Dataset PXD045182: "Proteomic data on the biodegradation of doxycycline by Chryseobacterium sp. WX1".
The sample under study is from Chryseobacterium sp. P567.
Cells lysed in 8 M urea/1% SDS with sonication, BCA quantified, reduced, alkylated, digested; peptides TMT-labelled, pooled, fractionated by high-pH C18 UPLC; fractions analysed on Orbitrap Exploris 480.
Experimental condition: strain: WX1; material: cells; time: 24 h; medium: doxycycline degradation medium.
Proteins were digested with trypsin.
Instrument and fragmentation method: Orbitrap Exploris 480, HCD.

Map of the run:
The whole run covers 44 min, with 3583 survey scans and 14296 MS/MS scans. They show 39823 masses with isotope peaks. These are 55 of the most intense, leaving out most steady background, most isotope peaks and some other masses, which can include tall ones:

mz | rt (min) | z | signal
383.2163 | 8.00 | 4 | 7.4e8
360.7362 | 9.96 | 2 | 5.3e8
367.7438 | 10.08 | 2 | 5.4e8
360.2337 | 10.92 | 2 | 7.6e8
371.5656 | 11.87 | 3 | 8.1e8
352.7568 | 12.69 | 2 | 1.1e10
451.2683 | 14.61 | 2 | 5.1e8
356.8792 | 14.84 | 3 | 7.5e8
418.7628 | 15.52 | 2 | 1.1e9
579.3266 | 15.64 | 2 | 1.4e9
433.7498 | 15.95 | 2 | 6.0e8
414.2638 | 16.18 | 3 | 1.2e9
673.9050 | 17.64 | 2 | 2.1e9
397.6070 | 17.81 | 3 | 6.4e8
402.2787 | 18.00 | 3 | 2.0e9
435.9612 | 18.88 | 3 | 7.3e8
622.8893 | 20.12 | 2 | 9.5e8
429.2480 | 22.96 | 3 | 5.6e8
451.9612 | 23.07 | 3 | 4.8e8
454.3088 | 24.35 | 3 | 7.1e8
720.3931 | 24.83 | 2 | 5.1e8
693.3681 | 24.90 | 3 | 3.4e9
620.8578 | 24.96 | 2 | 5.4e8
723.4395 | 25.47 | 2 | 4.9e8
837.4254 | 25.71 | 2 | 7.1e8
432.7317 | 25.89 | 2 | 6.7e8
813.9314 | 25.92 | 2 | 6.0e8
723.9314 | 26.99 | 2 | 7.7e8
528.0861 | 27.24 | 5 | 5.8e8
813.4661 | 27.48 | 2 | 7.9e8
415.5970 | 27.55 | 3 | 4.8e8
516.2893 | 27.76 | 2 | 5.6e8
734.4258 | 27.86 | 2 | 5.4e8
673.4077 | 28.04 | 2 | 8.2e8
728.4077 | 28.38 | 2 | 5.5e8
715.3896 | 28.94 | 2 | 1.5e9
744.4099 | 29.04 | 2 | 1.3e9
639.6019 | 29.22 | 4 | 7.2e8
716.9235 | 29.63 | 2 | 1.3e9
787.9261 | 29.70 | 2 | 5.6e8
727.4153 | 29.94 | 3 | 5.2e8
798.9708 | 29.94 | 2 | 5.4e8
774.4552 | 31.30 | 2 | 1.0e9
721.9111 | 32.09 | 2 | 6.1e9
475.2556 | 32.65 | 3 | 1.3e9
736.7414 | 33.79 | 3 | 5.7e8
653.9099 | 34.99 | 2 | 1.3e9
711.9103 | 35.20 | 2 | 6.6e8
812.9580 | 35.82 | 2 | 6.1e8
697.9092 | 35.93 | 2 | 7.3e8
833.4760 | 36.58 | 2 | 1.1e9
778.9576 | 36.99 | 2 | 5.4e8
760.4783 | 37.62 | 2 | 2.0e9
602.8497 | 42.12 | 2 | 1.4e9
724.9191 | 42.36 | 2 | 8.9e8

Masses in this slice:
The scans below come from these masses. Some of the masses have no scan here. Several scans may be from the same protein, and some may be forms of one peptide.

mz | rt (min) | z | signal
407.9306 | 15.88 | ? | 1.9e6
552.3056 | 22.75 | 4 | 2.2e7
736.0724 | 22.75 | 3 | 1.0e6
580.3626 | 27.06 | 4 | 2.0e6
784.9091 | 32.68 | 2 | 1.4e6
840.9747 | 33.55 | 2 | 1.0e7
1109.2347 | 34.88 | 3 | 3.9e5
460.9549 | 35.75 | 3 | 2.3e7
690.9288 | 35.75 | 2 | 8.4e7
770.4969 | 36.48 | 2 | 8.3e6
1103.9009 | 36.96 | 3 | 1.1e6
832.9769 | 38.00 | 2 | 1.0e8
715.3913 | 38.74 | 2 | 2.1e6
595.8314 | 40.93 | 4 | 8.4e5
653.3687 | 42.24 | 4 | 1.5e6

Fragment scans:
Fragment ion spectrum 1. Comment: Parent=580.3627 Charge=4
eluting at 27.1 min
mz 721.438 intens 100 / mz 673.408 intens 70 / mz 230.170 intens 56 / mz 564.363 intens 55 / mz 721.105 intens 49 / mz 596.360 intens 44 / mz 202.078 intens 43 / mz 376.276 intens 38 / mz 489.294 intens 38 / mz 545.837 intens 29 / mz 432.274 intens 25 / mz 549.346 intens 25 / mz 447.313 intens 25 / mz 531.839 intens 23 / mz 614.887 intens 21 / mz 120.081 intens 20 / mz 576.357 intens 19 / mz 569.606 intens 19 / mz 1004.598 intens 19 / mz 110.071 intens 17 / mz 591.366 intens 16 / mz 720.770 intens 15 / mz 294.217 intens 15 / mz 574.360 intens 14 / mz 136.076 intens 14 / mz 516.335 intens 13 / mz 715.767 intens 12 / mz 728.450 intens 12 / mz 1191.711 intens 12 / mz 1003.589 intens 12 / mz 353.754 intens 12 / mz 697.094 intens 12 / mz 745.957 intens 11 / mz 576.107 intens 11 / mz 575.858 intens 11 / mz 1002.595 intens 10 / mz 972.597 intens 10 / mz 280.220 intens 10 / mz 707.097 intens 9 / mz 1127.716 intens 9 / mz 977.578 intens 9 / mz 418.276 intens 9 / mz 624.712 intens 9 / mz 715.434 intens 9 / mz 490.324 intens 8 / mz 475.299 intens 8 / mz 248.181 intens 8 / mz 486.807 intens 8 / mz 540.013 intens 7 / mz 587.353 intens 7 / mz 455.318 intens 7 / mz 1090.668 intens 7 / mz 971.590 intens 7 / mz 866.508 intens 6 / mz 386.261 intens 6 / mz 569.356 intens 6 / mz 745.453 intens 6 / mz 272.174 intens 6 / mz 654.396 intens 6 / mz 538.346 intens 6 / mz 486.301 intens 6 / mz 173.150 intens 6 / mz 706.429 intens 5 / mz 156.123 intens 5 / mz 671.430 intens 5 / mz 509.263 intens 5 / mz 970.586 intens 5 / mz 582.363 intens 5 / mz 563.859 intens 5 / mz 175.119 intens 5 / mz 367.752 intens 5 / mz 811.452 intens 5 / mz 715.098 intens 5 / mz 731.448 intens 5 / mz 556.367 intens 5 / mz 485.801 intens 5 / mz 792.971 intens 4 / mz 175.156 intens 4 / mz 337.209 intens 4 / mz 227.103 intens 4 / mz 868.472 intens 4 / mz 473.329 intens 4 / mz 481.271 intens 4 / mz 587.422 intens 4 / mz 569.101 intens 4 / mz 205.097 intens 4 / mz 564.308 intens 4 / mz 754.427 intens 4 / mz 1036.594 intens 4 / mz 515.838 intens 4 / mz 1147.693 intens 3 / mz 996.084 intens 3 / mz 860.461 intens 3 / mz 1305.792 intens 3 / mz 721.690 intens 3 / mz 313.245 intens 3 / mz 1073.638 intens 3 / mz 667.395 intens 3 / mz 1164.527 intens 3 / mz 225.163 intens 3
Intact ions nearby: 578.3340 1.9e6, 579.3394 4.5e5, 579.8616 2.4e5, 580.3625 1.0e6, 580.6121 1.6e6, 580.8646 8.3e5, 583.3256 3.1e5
Peak labels: 120.081 imm(F); 227.103 internal-PE; 230.170 whole tag; 294.217 b1^2; 337.209 y4^2; 367.752 b2^2; 376.276 y1; 432.274 b3^2; 447.313 y2; 455.318 internal-PK[TMT6plex]; 489.294 b4^2; 515.838 y5^2; 545.837 b5^2; 549.346 b8^3; 556.367 internal-TPK[TMT6plex]; 564.363 y6^2; 575.858 prec-18^4; 576.107 prec-17^4; 576.357 y3; 587.353 b6-18^2; 587.422 b1; 596.360 b6^2; 614.887 y7^2; 624.712 b10^3; 671.430 y8^2; 673.408 y4; 728.450 y9^2; 792.971 y10^2; 866.508 y11^2; 977.578 b4; 1073.638 b5-17; 1090.668 b5; 1127.716 y6; 1191.711 b6
Proposed peptide: [TMT6plex]-K[TMT6plex]FENITPK[TMT6plex]PEAK[TMT6plex], probability 0.99

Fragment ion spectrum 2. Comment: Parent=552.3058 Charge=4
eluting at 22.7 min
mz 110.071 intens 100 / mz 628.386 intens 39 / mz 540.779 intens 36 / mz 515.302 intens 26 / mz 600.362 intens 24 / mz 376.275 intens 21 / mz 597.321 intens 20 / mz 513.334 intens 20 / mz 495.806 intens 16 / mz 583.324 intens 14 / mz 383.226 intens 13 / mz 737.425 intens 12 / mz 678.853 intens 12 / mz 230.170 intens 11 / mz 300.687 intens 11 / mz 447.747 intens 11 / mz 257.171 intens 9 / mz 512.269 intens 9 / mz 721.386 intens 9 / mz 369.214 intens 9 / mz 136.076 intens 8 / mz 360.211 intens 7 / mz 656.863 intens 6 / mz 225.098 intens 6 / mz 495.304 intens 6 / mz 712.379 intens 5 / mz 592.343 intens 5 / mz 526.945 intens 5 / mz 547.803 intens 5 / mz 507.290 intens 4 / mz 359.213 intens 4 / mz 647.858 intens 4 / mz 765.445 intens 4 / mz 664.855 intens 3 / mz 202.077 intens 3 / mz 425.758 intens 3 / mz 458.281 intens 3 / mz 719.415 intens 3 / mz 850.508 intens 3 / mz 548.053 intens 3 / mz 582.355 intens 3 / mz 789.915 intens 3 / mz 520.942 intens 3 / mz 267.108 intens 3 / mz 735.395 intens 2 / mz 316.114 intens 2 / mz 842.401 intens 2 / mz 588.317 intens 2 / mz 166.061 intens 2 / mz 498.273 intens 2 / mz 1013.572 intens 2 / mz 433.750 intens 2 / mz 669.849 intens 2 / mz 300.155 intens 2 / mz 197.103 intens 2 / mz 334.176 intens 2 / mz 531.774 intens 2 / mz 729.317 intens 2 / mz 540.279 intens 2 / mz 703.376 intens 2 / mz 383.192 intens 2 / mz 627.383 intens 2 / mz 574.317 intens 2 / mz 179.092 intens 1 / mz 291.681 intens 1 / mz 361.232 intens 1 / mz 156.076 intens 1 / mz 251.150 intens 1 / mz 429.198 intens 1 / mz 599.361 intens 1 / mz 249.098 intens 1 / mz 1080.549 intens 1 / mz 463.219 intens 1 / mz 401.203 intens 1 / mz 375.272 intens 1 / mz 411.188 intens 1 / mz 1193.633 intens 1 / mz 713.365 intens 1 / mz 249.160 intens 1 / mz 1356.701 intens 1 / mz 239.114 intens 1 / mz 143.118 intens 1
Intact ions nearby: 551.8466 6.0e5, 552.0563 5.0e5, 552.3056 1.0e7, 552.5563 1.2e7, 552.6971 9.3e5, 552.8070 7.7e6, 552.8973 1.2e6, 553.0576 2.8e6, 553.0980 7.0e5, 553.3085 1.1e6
Peak labels: 110.071 imm(H); 136.076 imm(Y); 197.103 internal-HS-28; 225.098 internal-HS; 230.170 whole tag; 239.114 internal-HE-28; 249.098 internal-HE-18; 251.150 internal-IH; 257.171 y2^2; 267.108 internal-HE; 291.681 y3-18^2; 300.155 internal-EGI; 300.687 y3^2; 316.114 internal-EEG; 334.176 internal-GIY; 359.213 b1; 360.211 y4-18^2; 369.214 y4^2; 376.275 y1; 383.226 b5^2; 425.758 y5^2; 429.198 internal-EEGI; 447.747 b6^2; 458.281 b2; 463.219 internal-EGIY; 507.290 y6^2; 512.269 b7^2; 513.334 y2; 515.302 b3; 526.945 y11^3; 531.774 b8-18^2; 540.779 b8^2; 547.803 prec-18^4; 548.053 prec-17^4; 582.355 y3-18; 588.317 b9-18^2; 592.343 y8^2; 597.321 b9^2; 600.362 y3; 628.386 b4; 647.858 y9-18^2; 656.863 y9^2; 669.849 b10-18^2; 678.853 b10^2; 712.379 y10-18^2; 719.415 y4-18; 721.386 y10^2; 735.395 b11^2; 737.425 y4; 765.445 b5; 789.915 y11^2; 850.508 y5; 1013.572 y6; 1080.549 b8; 1193.633 b9; 1356.701 b10
Proposed peptide: [TMT6plex]-EVGIHEEGIYIHSHK[TMT6plex], probability 0.99

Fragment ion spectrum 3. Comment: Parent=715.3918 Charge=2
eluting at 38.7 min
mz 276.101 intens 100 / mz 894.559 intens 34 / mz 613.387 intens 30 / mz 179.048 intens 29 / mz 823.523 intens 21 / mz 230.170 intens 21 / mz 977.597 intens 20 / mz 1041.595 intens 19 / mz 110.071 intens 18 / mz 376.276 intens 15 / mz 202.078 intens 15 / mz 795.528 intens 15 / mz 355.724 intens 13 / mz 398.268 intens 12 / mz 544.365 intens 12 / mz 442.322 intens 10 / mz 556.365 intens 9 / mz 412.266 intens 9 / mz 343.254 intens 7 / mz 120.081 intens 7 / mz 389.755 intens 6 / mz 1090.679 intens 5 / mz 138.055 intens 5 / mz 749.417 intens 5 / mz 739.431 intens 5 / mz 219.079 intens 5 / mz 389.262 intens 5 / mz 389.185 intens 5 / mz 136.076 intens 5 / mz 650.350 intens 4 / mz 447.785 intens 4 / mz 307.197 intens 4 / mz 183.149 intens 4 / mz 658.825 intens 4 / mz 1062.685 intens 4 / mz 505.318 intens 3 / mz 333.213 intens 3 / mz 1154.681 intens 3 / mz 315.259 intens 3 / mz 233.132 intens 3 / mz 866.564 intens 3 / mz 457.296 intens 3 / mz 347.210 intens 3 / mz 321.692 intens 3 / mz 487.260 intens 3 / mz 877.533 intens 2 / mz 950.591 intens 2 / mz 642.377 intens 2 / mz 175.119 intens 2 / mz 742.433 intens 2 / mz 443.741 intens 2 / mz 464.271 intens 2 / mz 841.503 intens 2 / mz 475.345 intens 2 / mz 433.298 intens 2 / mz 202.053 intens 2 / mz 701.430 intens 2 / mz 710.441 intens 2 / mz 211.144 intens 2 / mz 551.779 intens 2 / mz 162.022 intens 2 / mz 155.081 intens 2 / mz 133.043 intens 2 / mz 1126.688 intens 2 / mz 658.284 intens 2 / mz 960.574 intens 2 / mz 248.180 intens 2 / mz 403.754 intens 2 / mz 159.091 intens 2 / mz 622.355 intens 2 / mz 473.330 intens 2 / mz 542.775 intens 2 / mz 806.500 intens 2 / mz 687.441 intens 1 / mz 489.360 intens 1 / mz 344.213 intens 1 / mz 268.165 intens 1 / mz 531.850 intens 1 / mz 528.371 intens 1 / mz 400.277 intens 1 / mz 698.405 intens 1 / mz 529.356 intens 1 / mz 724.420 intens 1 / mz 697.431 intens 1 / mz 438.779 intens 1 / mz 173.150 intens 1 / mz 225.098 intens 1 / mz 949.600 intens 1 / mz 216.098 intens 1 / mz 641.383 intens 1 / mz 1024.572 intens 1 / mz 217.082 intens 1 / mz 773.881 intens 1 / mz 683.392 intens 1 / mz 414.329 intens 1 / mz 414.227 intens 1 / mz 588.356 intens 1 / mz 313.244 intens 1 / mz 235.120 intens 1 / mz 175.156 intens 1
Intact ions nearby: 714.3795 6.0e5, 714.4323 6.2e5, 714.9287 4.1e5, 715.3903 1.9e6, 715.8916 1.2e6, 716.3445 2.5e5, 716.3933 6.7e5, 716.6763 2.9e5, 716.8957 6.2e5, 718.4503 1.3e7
Peak labels: 133.043 imm(C(cam)); 155.081 internal-GP; 179.048 y1; 183.149 internal-PI-28; 211.144 internal-PI; 219.079 internal-AM[Oxidation]; 230.170 whole tag; 268.165 internal-GPI; 276.101 y2; 315.259 a1; 343.254 b1; 389.185 y3; 414.329 a2; 442.322 b2; 528.371 a3; 556.365 b3; 613.387 b4; 683.392 prec-64^2; 710.441 b5; 795.528 a6; 806.500 b6-17; 823.523 b6; 866.564 a7; 877.533 b7-17; 894.559 b7; 977.597 b8-64; 1024.572 b8-17; 1041.595 b8; 1090.679 b9-64; 1126.688 a9; 1154.681 b9
Proposed peptide: [TMT6plex]-LVNGPIAM[Oxidation]LPC[Carbamidomethyl], probability 0.99

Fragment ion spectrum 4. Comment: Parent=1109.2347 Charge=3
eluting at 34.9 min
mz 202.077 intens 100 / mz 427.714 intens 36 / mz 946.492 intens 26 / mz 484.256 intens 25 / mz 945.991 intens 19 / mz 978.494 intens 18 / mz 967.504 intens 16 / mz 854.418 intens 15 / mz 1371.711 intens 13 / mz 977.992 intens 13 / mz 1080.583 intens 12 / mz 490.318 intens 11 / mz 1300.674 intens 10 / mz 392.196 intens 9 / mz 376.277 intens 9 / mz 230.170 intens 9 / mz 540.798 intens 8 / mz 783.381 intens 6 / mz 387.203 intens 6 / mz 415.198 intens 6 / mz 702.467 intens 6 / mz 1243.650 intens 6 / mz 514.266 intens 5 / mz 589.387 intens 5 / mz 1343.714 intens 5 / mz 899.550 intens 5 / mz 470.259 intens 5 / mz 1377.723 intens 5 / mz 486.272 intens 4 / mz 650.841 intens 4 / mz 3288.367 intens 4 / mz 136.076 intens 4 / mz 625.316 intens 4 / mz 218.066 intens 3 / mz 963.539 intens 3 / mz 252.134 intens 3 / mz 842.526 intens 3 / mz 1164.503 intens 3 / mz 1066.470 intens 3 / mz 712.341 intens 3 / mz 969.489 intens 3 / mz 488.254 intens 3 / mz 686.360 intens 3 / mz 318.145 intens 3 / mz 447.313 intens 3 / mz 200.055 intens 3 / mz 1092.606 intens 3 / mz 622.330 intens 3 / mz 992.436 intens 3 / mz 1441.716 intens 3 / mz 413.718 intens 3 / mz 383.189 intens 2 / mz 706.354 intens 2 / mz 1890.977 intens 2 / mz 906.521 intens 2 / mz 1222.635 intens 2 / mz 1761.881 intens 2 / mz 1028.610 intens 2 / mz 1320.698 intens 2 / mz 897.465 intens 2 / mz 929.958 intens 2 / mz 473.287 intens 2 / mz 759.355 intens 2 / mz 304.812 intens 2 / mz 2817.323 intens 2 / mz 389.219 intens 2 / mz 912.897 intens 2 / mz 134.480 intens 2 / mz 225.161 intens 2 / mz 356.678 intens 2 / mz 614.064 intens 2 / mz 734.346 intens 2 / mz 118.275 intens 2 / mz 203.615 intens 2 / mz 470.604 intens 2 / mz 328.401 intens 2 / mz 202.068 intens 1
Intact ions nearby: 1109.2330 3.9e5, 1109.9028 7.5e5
Peak labels: 136.076 imm(Y); 230.170 whole tag; 252.134 internal-PPG; 318.145 internal-PGY; 356.678 b4^2; 376.277 y1; 383.189 b5-18^2; 392.196 b5^2; 415.198 internal-PPGY; 427.714 b6^2; 473.287 y2-17; 484.256 b7^2; 488.254 b2; 490.318 y2; 514.266 internal-PPGYV; 540.798 b8^2; 589.387 y3; 622.330 b9^2; 625.316 b3; 650.841 b10^2; 686.360 b11^2; 702.467 y4; 712.341 b4; 783.381 b5; 842.526 y6-64; 854.418 b6; 899.550 y7-64; 906.521 y6; 945.991 y16-64^2; 946.492 y16-64^2 isotope; 963.539 y7; 967.504 b7; 969.489 y16-17^2; 977.992 y16^2; 978.494 y16^2 isotope; 1080.583 b8; 1243.650 b9; 1300.674 b10; 1320.698 y10-64; 1343.714 a11; 1371.711 b11; 1377.723 y11-64; 1441.716 y11; 1890.977 y16-64
Proposed peptide: [TMT6plex]-EEHSAALLYGAPPGYVGYEEGGM[Oxidation]LVNK[TMT6plex], probability 0.99

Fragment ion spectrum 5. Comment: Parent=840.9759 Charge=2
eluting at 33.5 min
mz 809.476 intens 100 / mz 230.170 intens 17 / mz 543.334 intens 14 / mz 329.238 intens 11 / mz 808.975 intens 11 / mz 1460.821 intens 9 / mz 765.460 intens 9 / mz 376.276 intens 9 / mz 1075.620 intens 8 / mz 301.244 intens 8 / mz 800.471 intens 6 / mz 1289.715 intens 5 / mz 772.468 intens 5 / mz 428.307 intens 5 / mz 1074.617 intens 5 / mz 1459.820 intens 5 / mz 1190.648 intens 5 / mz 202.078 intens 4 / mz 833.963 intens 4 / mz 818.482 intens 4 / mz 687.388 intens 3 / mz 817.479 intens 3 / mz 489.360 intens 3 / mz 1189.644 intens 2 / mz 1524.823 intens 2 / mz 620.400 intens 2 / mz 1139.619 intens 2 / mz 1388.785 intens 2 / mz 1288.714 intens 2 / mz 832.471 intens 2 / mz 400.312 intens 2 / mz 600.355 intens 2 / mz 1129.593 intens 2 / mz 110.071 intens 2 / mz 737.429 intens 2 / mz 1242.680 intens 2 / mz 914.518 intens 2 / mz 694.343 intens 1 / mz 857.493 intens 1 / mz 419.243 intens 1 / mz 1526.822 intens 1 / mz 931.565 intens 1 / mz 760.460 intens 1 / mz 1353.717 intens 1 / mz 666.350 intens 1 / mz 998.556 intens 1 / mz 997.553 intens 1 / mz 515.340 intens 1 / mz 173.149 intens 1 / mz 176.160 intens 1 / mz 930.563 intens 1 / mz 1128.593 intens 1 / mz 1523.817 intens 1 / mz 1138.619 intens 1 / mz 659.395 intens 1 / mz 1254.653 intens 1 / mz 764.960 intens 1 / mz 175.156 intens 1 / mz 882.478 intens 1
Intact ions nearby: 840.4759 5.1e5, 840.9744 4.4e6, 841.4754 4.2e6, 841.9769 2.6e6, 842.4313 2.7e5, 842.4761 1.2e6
Peak labels: 230.170 whole tag; 301.244 a1; 329.238 b1; 376.276 y1; 400.312 a2; 428.307 b2; 489.360 y2; 515.340 a3; 543.334 b3; 600.355 b4; 620.400 y3; 659.395 a5; 687.388 b5; 760.460 y5-64; 800.471 b6; 808.975 prec-64^2; 817.479 y6-64; 818.482 y6-64 isotope; 857.493 b7; 914.518 b8; 930.563 y7-64; 997.553 b9-64; 998.556 b9-64 isotope; 1074.617 y9-64; 1128.593 b10-64; 1138.619 y9; 1189.644 y10-64; 1288.714 y11-64
Proposed peptide: [TMT6plex]-VVDGSLGGM[Oxidation]MLK[TMT6plex], probability 0.95

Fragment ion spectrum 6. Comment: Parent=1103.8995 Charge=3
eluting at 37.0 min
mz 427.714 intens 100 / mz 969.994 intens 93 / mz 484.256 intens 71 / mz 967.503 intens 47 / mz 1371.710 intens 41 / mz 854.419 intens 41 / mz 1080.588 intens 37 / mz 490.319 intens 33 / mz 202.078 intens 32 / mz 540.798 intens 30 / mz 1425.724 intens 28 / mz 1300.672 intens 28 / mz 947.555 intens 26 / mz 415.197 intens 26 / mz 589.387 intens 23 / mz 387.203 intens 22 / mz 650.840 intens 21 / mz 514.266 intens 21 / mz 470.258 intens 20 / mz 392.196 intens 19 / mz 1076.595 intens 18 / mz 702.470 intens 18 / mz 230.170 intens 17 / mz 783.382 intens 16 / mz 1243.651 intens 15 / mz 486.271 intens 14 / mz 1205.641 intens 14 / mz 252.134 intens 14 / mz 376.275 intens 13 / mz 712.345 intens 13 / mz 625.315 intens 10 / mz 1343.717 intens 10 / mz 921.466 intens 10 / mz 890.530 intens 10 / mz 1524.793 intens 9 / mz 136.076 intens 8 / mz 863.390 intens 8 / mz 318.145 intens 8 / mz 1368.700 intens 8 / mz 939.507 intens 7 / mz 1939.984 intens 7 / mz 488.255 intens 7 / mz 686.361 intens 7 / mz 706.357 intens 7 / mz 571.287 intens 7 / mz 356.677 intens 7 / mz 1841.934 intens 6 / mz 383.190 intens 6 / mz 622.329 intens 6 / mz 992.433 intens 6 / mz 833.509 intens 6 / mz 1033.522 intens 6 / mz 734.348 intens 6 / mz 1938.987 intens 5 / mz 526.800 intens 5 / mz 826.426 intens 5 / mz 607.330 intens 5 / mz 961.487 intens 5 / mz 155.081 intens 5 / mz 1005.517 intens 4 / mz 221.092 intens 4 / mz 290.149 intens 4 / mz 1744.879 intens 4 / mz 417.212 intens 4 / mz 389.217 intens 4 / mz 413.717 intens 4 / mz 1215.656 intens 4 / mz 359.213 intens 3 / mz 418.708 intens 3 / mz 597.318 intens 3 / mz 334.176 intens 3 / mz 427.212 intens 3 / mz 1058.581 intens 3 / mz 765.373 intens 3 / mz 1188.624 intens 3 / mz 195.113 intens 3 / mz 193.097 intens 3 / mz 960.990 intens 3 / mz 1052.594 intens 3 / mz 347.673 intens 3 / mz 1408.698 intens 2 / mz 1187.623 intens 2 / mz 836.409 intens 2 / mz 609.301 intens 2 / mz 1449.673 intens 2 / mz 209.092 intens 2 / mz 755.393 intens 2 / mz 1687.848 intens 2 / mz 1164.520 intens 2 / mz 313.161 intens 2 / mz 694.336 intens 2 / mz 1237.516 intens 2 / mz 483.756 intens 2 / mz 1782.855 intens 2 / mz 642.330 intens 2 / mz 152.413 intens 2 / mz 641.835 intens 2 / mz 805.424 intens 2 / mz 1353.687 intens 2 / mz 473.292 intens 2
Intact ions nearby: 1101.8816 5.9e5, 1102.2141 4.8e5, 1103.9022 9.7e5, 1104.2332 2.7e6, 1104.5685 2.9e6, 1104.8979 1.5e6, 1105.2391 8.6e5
Relative to scan 4, this peptide measures about 16.01 Da lighter. Shared peaks include scan 4's b10, b10^2, b11, b11^2, y1, y2, y3 and y4. Moved by the same mass, divided by the ion's charge: that scan's y6 to 890.530, y11 to 1425.724, y16^2 to 969.994.
Peak labels: 136.076 imm(Y); 155.081 internal-PG; 193.097 internal-YG-28; 195.113 internal-PP; 221.092 internal-YG; 230.170 whole tag; 252.134 internal-PPG; 313.161 b3^2; 318.145 internal-PGY; 334.176 internal-LYG; 347.673 b4-18^2; 356.677 b4^2; 359.213 b1; 376.275 y1; 383.190 b5-18^2; 392.196 b5^2; 415.197 internal-PPGY; 417.212 internal-PGYV; 418.708 b6-18^2; 427.714 b6^2; 473.292 y2-17; 484.256 b7^2; 488.255 b2; 490.319 y2; 514.266 internal-PPGYV; 540.798 b8^2; 571.287 internal-PPGYVG; 589.387 y3; 597.318 a3; 622.329 b9^2; 625.315 b3; 641.835 b10-18^2; 650.840 b10^2; 686.361 b11^2; 694.336 b4-18; 702.470 y4; 712.345 b4; 755.393 a5; 765.373 b5-18; 783.382 b5; 826.426 a6; 833.509 y5; 836.409 b6-18; 854.419 b6; 890.530 y6; 921.466 y15^2; 939.507 a7; 947.555 y7; 960.990 y16-18^2; 961.487 y16-17^2; 967.503 b7; 969.994 y16^2; 1005.517 y17^2; 1052.594 a8; 1058.581 y8-18; 1076.595 y8; 1080.588 b8; 1187.623 y9-18; 1188.624 y9-18 isotope; 1205.641 y9; 1215.656 a9; 1243.651 b9; 1300.672 b10; 1343.717 a11; 1353.687 b11-18; 1368.700 y10; 1371.710 b11; 1408.698 y11-17; 1425.724 y11; 1524.793 y12; 1687.848 y13; 1744.879 y14; 1841.934 y15; 1938.987 y16; 1939.984 y16 isotope
Proposed peptide: [TMT6plex]-EEHSAALLYGAPPGYVGYEEGGMLVNK[TMT6plex], probability 0.99

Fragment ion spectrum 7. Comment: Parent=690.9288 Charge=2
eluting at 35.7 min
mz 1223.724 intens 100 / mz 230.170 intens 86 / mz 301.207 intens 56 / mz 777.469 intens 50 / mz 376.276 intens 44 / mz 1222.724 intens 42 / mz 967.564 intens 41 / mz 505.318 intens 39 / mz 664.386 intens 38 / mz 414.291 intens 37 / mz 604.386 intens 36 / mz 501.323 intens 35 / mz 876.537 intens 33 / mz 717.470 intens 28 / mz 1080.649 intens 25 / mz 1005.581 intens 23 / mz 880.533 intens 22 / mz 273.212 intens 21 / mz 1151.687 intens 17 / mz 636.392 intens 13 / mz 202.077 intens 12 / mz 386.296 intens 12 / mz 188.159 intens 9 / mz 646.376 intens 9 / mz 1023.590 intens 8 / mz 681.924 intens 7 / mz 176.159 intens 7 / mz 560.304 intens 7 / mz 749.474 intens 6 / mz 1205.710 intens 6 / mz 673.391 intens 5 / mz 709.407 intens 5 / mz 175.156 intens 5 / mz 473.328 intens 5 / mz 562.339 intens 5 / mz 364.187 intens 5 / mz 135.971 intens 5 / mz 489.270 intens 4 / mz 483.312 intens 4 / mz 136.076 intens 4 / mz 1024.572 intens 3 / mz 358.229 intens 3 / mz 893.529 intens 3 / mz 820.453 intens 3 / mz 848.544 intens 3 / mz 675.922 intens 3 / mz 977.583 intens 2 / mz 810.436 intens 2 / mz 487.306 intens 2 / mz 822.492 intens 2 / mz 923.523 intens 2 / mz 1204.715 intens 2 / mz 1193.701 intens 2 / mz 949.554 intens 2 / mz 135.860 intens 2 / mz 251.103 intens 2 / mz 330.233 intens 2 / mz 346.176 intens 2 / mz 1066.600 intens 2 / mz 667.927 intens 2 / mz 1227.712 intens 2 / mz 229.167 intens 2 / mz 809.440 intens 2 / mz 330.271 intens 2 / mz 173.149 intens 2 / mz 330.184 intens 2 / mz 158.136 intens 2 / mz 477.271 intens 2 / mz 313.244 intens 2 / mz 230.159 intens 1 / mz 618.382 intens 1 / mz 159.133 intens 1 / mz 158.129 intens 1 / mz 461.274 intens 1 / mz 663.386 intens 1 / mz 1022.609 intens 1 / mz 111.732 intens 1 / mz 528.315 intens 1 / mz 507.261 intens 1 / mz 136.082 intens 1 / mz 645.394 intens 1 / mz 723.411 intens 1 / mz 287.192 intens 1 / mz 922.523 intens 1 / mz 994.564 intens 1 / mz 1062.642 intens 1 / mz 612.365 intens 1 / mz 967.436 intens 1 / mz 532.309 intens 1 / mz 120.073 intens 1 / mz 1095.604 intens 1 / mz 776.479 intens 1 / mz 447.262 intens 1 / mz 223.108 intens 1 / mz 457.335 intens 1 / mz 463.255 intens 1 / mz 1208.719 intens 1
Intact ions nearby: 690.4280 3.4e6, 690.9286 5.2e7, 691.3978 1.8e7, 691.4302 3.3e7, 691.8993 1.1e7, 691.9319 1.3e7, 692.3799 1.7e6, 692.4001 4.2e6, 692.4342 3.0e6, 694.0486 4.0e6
Peak labels: 136.076 imm(Y); 223.108 internal-SY-28; 230.170 whole tag; 251.103 internal-SY; 273.212 a1; 301.207 b1; 346.176 internal-LSY-18; 364.187 internal-LSY; 376.276 y1; 386.296 a2; 414.291 b2; 463.255 internal-SYLV; 473.328 a3; 477.271 internal-LSYL; 483.312 b3-18; 487.306 y2-18; 501.323 b3; 505.318 y2; 604.386 y3; 636.392 a4; 646.376 b4-18; 664.386 b4; 681.924 prec-18^2; 717.470 y4; 749.474 a5; 777.469 b5; 848.544 a6; 876.537 b6; 880.533 y5; 949.554 y6-18; 967.564 y6; 977.583 a7; 1005.581 b7; 1062.642 y7-18; 1080.649 y7
Proposed peptide: [TMT6plex]-ALSYLVEK[TMT6plex], probability 0.98

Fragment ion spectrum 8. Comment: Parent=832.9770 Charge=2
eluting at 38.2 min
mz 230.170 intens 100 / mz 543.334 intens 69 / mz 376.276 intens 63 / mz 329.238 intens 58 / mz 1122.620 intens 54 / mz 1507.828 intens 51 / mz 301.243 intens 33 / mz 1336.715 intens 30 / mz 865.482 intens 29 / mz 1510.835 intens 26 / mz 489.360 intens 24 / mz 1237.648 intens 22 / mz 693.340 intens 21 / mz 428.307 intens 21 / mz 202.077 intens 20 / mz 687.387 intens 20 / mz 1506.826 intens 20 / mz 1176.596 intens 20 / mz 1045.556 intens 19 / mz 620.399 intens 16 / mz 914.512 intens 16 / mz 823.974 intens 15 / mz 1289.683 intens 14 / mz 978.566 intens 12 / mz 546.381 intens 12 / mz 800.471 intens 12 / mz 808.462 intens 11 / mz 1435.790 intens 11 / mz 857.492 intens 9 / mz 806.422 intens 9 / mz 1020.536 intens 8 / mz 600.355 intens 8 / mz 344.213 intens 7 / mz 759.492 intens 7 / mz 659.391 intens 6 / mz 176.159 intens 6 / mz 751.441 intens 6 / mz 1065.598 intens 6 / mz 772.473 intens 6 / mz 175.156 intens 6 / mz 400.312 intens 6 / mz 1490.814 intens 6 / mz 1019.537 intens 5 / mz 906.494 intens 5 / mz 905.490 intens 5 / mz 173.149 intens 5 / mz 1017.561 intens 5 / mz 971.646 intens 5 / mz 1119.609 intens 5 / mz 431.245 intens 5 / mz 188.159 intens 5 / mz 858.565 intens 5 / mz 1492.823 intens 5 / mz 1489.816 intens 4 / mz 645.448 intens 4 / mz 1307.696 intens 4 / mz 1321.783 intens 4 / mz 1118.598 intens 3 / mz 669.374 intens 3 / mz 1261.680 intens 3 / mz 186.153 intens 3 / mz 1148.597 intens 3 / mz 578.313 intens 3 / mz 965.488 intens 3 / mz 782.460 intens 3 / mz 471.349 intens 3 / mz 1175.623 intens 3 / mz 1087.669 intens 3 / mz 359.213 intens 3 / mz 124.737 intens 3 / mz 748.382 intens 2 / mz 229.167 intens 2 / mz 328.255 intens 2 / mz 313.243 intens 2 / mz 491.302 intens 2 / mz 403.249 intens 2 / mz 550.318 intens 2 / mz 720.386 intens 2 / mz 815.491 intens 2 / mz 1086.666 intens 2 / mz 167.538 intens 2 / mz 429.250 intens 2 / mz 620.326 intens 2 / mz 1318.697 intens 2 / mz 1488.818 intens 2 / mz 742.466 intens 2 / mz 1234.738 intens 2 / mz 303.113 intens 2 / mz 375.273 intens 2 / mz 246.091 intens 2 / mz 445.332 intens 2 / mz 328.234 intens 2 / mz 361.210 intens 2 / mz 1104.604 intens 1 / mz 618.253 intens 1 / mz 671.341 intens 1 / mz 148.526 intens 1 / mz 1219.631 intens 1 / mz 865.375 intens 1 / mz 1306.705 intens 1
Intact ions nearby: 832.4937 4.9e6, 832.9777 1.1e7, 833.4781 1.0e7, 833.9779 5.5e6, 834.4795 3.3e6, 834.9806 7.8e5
Relative to scan 5, this peptide measures about 16.00 Da lighter. The peaks in common include that scan's b4, b5, b6, b7, b8, y1, y2 and y3. Shifted by that mass: that scan's y9 to 1122.620.
Peak labels: 230.170 whole tag; 246.091 internal-GGM; 301.243 a1; 329.238 b1; 376.276 y1; 400.312 a2; 428.307 b2; 471.349 y2-18; 489.360 y2; 543.334 b3; 600.355 b4; 620.399 y3; 659.391 a5; 669.374 b5-18; 687.387 b5; 751.441 y4; 772.473 a6; 782.460 b6-18; 800.471 b6; 808.462 y5; 823.974 prec-18^2; 857.492 b7; 865.482 y6; 914.512 b8; 978.566 y7; 1017.561 a9; 1045.556 b9; 1065.598 y8; 1104.604 y9-18; 1122.620 y9; 1148.597 a10; 1176.596 b10; 1219.631 y10-18; 1237.648 y10; 1261.680 a11; 1289.683 b11; 1318.697 y11-18; 1336.715 y11
Proposed peptide: [TMT6plex]-VVDGSLGGMMLK[TMT6plex], probability 0.99

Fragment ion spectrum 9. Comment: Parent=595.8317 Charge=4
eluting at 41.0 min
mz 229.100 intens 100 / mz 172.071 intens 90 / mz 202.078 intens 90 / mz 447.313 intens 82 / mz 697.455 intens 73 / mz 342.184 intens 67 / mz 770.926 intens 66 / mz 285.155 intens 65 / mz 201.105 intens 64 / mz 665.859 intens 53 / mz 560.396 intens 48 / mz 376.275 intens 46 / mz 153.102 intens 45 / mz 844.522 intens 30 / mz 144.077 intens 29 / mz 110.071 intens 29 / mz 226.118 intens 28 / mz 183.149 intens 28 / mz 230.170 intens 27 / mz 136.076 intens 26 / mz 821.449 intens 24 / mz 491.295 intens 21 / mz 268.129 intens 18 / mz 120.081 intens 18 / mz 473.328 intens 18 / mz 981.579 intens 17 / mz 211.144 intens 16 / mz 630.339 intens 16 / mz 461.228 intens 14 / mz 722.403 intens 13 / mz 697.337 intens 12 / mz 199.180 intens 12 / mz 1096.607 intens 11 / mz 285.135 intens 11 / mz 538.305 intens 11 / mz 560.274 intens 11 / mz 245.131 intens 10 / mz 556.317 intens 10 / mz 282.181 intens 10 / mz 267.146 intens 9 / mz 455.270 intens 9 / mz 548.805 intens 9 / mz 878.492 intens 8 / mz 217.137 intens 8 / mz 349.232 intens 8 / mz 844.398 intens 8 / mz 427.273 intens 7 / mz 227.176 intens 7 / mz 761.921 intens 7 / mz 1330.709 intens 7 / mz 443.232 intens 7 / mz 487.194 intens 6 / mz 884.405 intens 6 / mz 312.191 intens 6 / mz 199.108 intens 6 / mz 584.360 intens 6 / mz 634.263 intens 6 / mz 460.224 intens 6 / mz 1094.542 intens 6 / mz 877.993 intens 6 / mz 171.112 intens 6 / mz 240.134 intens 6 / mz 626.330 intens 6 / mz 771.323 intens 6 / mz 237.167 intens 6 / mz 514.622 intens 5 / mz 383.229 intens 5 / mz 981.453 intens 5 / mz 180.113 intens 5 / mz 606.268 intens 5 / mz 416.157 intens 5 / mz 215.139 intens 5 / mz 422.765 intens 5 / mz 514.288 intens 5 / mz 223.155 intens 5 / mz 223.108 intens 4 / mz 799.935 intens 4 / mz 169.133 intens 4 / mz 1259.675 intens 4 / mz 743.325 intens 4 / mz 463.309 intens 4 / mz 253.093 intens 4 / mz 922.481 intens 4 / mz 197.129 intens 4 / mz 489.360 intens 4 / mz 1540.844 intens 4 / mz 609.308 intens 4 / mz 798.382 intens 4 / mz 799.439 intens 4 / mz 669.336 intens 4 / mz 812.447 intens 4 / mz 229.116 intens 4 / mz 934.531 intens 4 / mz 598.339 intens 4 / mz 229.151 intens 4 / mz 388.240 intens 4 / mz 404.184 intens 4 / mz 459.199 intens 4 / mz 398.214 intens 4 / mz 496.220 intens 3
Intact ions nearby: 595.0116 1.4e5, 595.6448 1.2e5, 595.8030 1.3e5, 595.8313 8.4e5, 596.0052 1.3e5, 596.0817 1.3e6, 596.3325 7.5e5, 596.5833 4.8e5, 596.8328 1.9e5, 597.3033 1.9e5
Peak labels: 110.071 imm(H); 120.081 imm(F); 136.076 imm(Y); 144.077 a2; 171.112 internal-GL; 172.071 b2; 183.149 internal-LP-28; 197.129 internal-IT-18; 199.108 internal-TP; 199.180 internal-LI-28; 201.105 internal-PM-28; 211.144 internal-LP; 215.139 internal-IT; 217.137 internal-ML-28; 227.176 internal-LI; 229.100 internal-PM; 230.170 whole tag; 245.131 internal-ML; 253.093 internal-DH; 267.146 b3-18; 268.129 b3-17; 282.181 y5^3; 285.135 internal-HF; 285.155 b3; 312.191 internal-ITP; 342.184 internal-LPM; 349.232 y4^2; 376.275 y1; 383.229 internal-TPIA; 416.157 internal-YDH; 422.765 y5^2; 447.313 y2; 455.270 internal-LPML; 487.194 internal-AYDH; 491.295 y6^2; 496.220 b5-17; 514.288 y11^3; 514.622 y11^3 isotope; 548.805 y7^2; 556.317 internal-PMLIT; 560.274 internal-PIAYD; 560.396 y3; 598.339 a6; 609.308 b6-17; 626.330 b6; 630.339 y8^2; 665.859 y9^2; 697.455 y4; 722.403 y10^2; 761.921 y11-18^2; 770.926 y11^2; 812.447 y12-18^2; 821.449 y12^2; 844.522 y5; 877.993 y13^2; 878.492 y13^2 isotope; 934.531 y14^2; 981.579 y6; 1096.607 y7; 1259.675 y8; 1330.709 y9; 1540.844 y11
Proposed peptide: NGLPMLITPIAYDHFHIAK[TMT6plex], probability 0.99

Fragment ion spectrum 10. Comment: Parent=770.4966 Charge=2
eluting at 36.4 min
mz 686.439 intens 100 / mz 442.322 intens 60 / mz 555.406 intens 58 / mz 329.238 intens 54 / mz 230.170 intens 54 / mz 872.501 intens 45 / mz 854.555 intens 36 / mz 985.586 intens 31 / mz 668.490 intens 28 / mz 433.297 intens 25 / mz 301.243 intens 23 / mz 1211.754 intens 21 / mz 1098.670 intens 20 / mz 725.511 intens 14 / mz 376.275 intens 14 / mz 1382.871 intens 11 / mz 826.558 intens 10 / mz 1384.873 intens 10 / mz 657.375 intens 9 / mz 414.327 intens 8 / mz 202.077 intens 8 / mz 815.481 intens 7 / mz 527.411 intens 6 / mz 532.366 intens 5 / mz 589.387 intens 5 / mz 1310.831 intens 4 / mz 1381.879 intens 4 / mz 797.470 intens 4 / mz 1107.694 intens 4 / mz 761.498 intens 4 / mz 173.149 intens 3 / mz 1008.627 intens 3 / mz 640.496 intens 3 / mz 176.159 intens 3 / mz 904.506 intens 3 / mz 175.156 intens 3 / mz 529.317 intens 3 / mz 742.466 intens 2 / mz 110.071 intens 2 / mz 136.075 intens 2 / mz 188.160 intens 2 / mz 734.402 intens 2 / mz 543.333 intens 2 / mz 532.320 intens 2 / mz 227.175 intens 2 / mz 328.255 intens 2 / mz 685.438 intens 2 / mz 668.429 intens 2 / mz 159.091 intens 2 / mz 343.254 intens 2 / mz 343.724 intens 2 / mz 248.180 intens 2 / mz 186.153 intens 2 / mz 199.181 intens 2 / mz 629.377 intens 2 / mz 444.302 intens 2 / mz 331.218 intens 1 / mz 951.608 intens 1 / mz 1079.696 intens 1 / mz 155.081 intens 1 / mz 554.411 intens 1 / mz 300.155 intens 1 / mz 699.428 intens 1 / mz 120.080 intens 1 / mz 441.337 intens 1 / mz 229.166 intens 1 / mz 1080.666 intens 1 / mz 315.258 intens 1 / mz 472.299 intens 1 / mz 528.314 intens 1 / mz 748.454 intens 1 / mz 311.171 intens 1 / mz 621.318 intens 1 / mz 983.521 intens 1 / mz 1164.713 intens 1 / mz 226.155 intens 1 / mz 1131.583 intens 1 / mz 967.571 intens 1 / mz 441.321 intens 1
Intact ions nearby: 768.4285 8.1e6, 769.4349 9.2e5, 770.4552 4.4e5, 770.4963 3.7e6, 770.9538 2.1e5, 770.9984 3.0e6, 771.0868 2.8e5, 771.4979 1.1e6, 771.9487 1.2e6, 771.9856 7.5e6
Peak labels: 155.081 internal-PG; 199.181 internal-II-28; 227.175 internal-II; 230.170 whole tag; 300.155 internal-IGE; 301.243 a1; 311.171 internal-PGVG; 329.238 b1; 343.724 y5^2; 376.275 y1; 414.327 a2; 433.297 y2; 442.322 b2; 527.411 a3; 532.366 y3; 555.406 b3; 589.387 y4; 640.496 a4; 668.490 b4; 686.439 y5; 725.511 b5; 761.498 prec-18^2; 797.470 y6-18; 815.481 y6; 826.558 a6; 854.555 b6; 872.501 y7; 951.608 b7; 967.571 y8-18; 985.586 y8; 1008.627 b8; 1079.696 a9; 1080.666 y9-18; 1098.670 y9; 1107.694 b9; 1164.713 b10; 1211.754 y10
Proposed peptide: [TMT6plex]-VIIIGEPGVGK[TMT6plex], probability 0.99

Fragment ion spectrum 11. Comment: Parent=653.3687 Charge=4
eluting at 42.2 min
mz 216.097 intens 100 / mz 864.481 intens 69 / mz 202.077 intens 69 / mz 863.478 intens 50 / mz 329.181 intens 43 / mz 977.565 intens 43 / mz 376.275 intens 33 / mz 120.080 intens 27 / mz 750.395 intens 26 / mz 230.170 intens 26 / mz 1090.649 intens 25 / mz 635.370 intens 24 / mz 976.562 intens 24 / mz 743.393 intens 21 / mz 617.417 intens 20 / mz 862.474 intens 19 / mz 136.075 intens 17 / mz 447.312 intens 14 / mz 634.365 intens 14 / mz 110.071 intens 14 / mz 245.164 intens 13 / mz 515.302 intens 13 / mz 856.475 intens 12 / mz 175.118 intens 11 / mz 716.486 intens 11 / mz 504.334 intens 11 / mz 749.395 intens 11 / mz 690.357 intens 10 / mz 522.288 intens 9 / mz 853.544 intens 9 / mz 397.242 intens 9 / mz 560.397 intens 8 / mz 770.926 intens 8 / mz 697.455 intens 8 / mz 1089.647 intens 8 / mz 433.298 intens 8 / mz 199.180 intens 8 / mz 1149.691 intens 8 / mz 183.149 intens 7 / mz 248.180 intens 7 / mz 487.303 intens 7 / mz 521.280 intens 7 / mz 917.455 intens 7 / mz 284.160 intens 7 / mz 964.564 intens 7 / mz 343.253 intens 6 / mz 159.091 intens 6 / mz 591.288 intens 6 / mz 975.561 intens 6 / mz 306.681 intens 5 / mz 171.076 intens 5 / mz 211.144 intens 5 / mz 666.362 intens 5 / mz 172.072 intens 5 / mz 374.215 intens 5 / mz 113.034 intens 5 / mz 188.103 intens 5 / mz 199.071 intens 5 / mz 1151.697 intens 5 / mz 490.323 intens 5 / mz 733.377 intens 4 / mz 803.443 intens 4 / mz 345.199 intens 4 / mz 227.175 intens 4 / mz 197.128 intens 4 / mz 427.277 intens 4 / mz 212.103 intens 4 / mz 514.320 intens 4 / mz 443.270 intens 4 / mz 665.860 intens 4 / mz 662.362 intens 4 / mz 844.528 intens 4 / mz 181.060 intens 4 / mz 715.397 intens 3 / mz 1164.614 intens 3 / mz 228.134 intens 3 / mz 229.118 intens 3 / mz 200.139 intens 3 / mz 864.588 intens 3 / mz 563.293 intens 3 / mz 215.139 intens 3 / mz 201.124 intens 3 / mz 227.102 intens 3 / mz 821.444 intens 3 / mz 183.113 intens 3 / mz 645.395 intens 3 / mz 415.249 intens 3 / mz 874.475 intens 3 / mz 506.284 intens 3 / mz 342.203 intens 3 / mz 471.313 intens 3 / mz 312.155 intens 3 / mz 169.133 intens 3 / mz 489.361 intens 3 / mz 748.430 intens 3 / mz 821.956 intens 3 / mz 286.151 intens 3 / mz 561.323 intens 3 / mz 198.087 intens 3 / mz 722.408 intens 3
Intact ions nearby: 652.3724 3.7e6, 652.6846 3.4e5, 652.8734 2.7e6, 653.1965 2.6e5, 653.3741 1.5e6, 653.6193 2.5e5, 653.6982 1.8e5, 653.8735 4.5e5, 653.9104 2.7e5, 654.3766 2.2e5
Relative to scan 9, the neutral mass is about 230.15 Da heavier. Shared peaks include that scan's y2, y3, y4, y5, y9^2, y10^2, y11^2 and y12^2. Moved by the same mass: that scan's b3 to 515.302, b6 to 856.475.
Peak labels: 110.071 imm(H); 120.080 imm(F); 136.075 imm(Y); 230.170 whole tag; 345.199 b1; 376.275 y1; 447.312 y2; 487.303 a3; 515.302 b3; 560.397 y3; 665.860 y9^2; 666.362 y9^2 isotope; 697.455 y4; 715.397 a5; 722.408 y10^2; 743.393 b5; 770.926 y11^2; 821.444 y12^2; 844.528 y5; 856.475 b6; 964.564 y6-17
Proposed peptide: [TMT6plex]-N[Deamidated]GLPMLITPIAYDHFHIAK[TMT6plex], probability 0.99

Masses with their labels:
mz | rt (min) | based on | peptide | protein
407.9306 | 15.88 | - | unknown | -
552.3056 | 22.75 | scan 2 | [TMT6plex]-EVGIHEEGIYIHSHK[TMT6plex] | Erythromycin biosynthesis protein CIII-like C-terminal domain-containing protein (A0A411DKM4)
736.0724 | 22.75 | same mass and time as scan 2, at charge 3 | [TMT6plex]-EVGIHEEGIYIHSHK[TMT6plex] | Erythromycin biosynthesis protein CIII-like C-terminal domain-containing protein (A0A411DKM4)
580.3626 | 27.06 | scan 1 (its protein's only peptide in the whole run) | [TMT6plex]-K[TMT6plex]FENITPK[TMT6plex]PEAK[TMT6plex] | DUF4254 domain-containing protein (A0A411DSK4) (rests on one peptide)
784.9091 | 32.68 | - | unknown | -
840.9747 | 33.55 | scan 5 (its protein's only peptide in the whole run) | [TMT6plex]-VVDGSLGGM[Oxidation]MLK[TMT6plex] | Dihydrolipoamide acetyltransferase component of pyruvate dehydrogenase complex (A0AAD0YYC0) (rests on one peptide)
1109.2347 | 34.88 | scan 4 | [TMT6plex]-EEHSAALLYGAPPGYVGYEEGGM[Oxidation]LVNK[TMT6plex] | ATP-dependent Clp protease ATP-binding subunit (A0A411DN71)
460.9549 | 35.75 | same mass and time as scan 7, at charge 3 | [TMT6plex]-ALSYLVEK[TMT6plex] | Rrf2 family transcriptional regulator (A0A411DLW6)
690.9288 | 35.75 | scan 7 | [TMT6plex]-ALSYLVEK[TMT6plex] | Rrf2 family transcriptional regulator (A0A411DLW6)
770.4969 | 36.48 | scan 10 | [TMT6plex]-VIIIGEPGVGK[TMT6plex] | ATP-dependent Clp protease ATP-binding subunit (A0A411DN71)
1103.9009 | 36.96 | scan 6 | [TMT6plex]-EEHSAALLYGAPPGYVGYEEGGMLVNK[TMT6plex] | ATP-dependent Clp protease ATP-binding subunit (A0A411DN71)
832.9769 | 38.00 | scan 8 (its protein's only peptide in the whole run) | [TMT6plex]-VVDGSLGGMMLK[TMT6plex] | Dihydrolipoamide acetyltransferase component of pyruvate dehydrogenase complex (A0AAD0YYC0) (rests on one peptide)
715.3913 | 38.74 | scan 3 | [TMT6plex]-LVNGPIAM[Oxidation]LPC[Carbamidomethyl] | Rrf2 family transcriptional regulator (A0A411DLW6)
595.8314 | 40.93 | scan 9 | NGLPMLITPIAYDHFHIAK[TMT6plex] | Erythromycin biosynthesis protein CIII-like C-terminal domain-containing protein (A0A411DKM4)
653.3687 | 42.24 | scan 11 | [TMT6plex]-N[Deamidated]GLPMLITPIAYDHFHIAK[TMT6plex] | Erythromycin biosynthesis protein CIII-like C-terminal domain-containing protein (A0A411DKM4)

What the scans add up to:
- Scans 2, 9 and 11: 2 peptides of Erythromycin biosynthesis protein CIII-like C-terminal domain-containing protein (EU348_06900, A0A411DKM4, Chryseobacterium indologenes). These scans cover residues 570-584 and 711-729 of its 800 residues.
- Scans 3 and 7: 2 peptides of Rrf2 family transcriptional regulator (EU348_08850, A0A411DLW6, Chryseobacterium indologenes). These scans cover residues 12-19 and 81-91 of its 135 residues.
- Scans 4, 6 and 10: 2 peptides of ATP-dependent Clp protease ATP-binding subunit (EU348_11715, A0A411DN71, Chryseobacterium indologenes). These scans cover residues 214-224 and 610-636 of its 832 residues.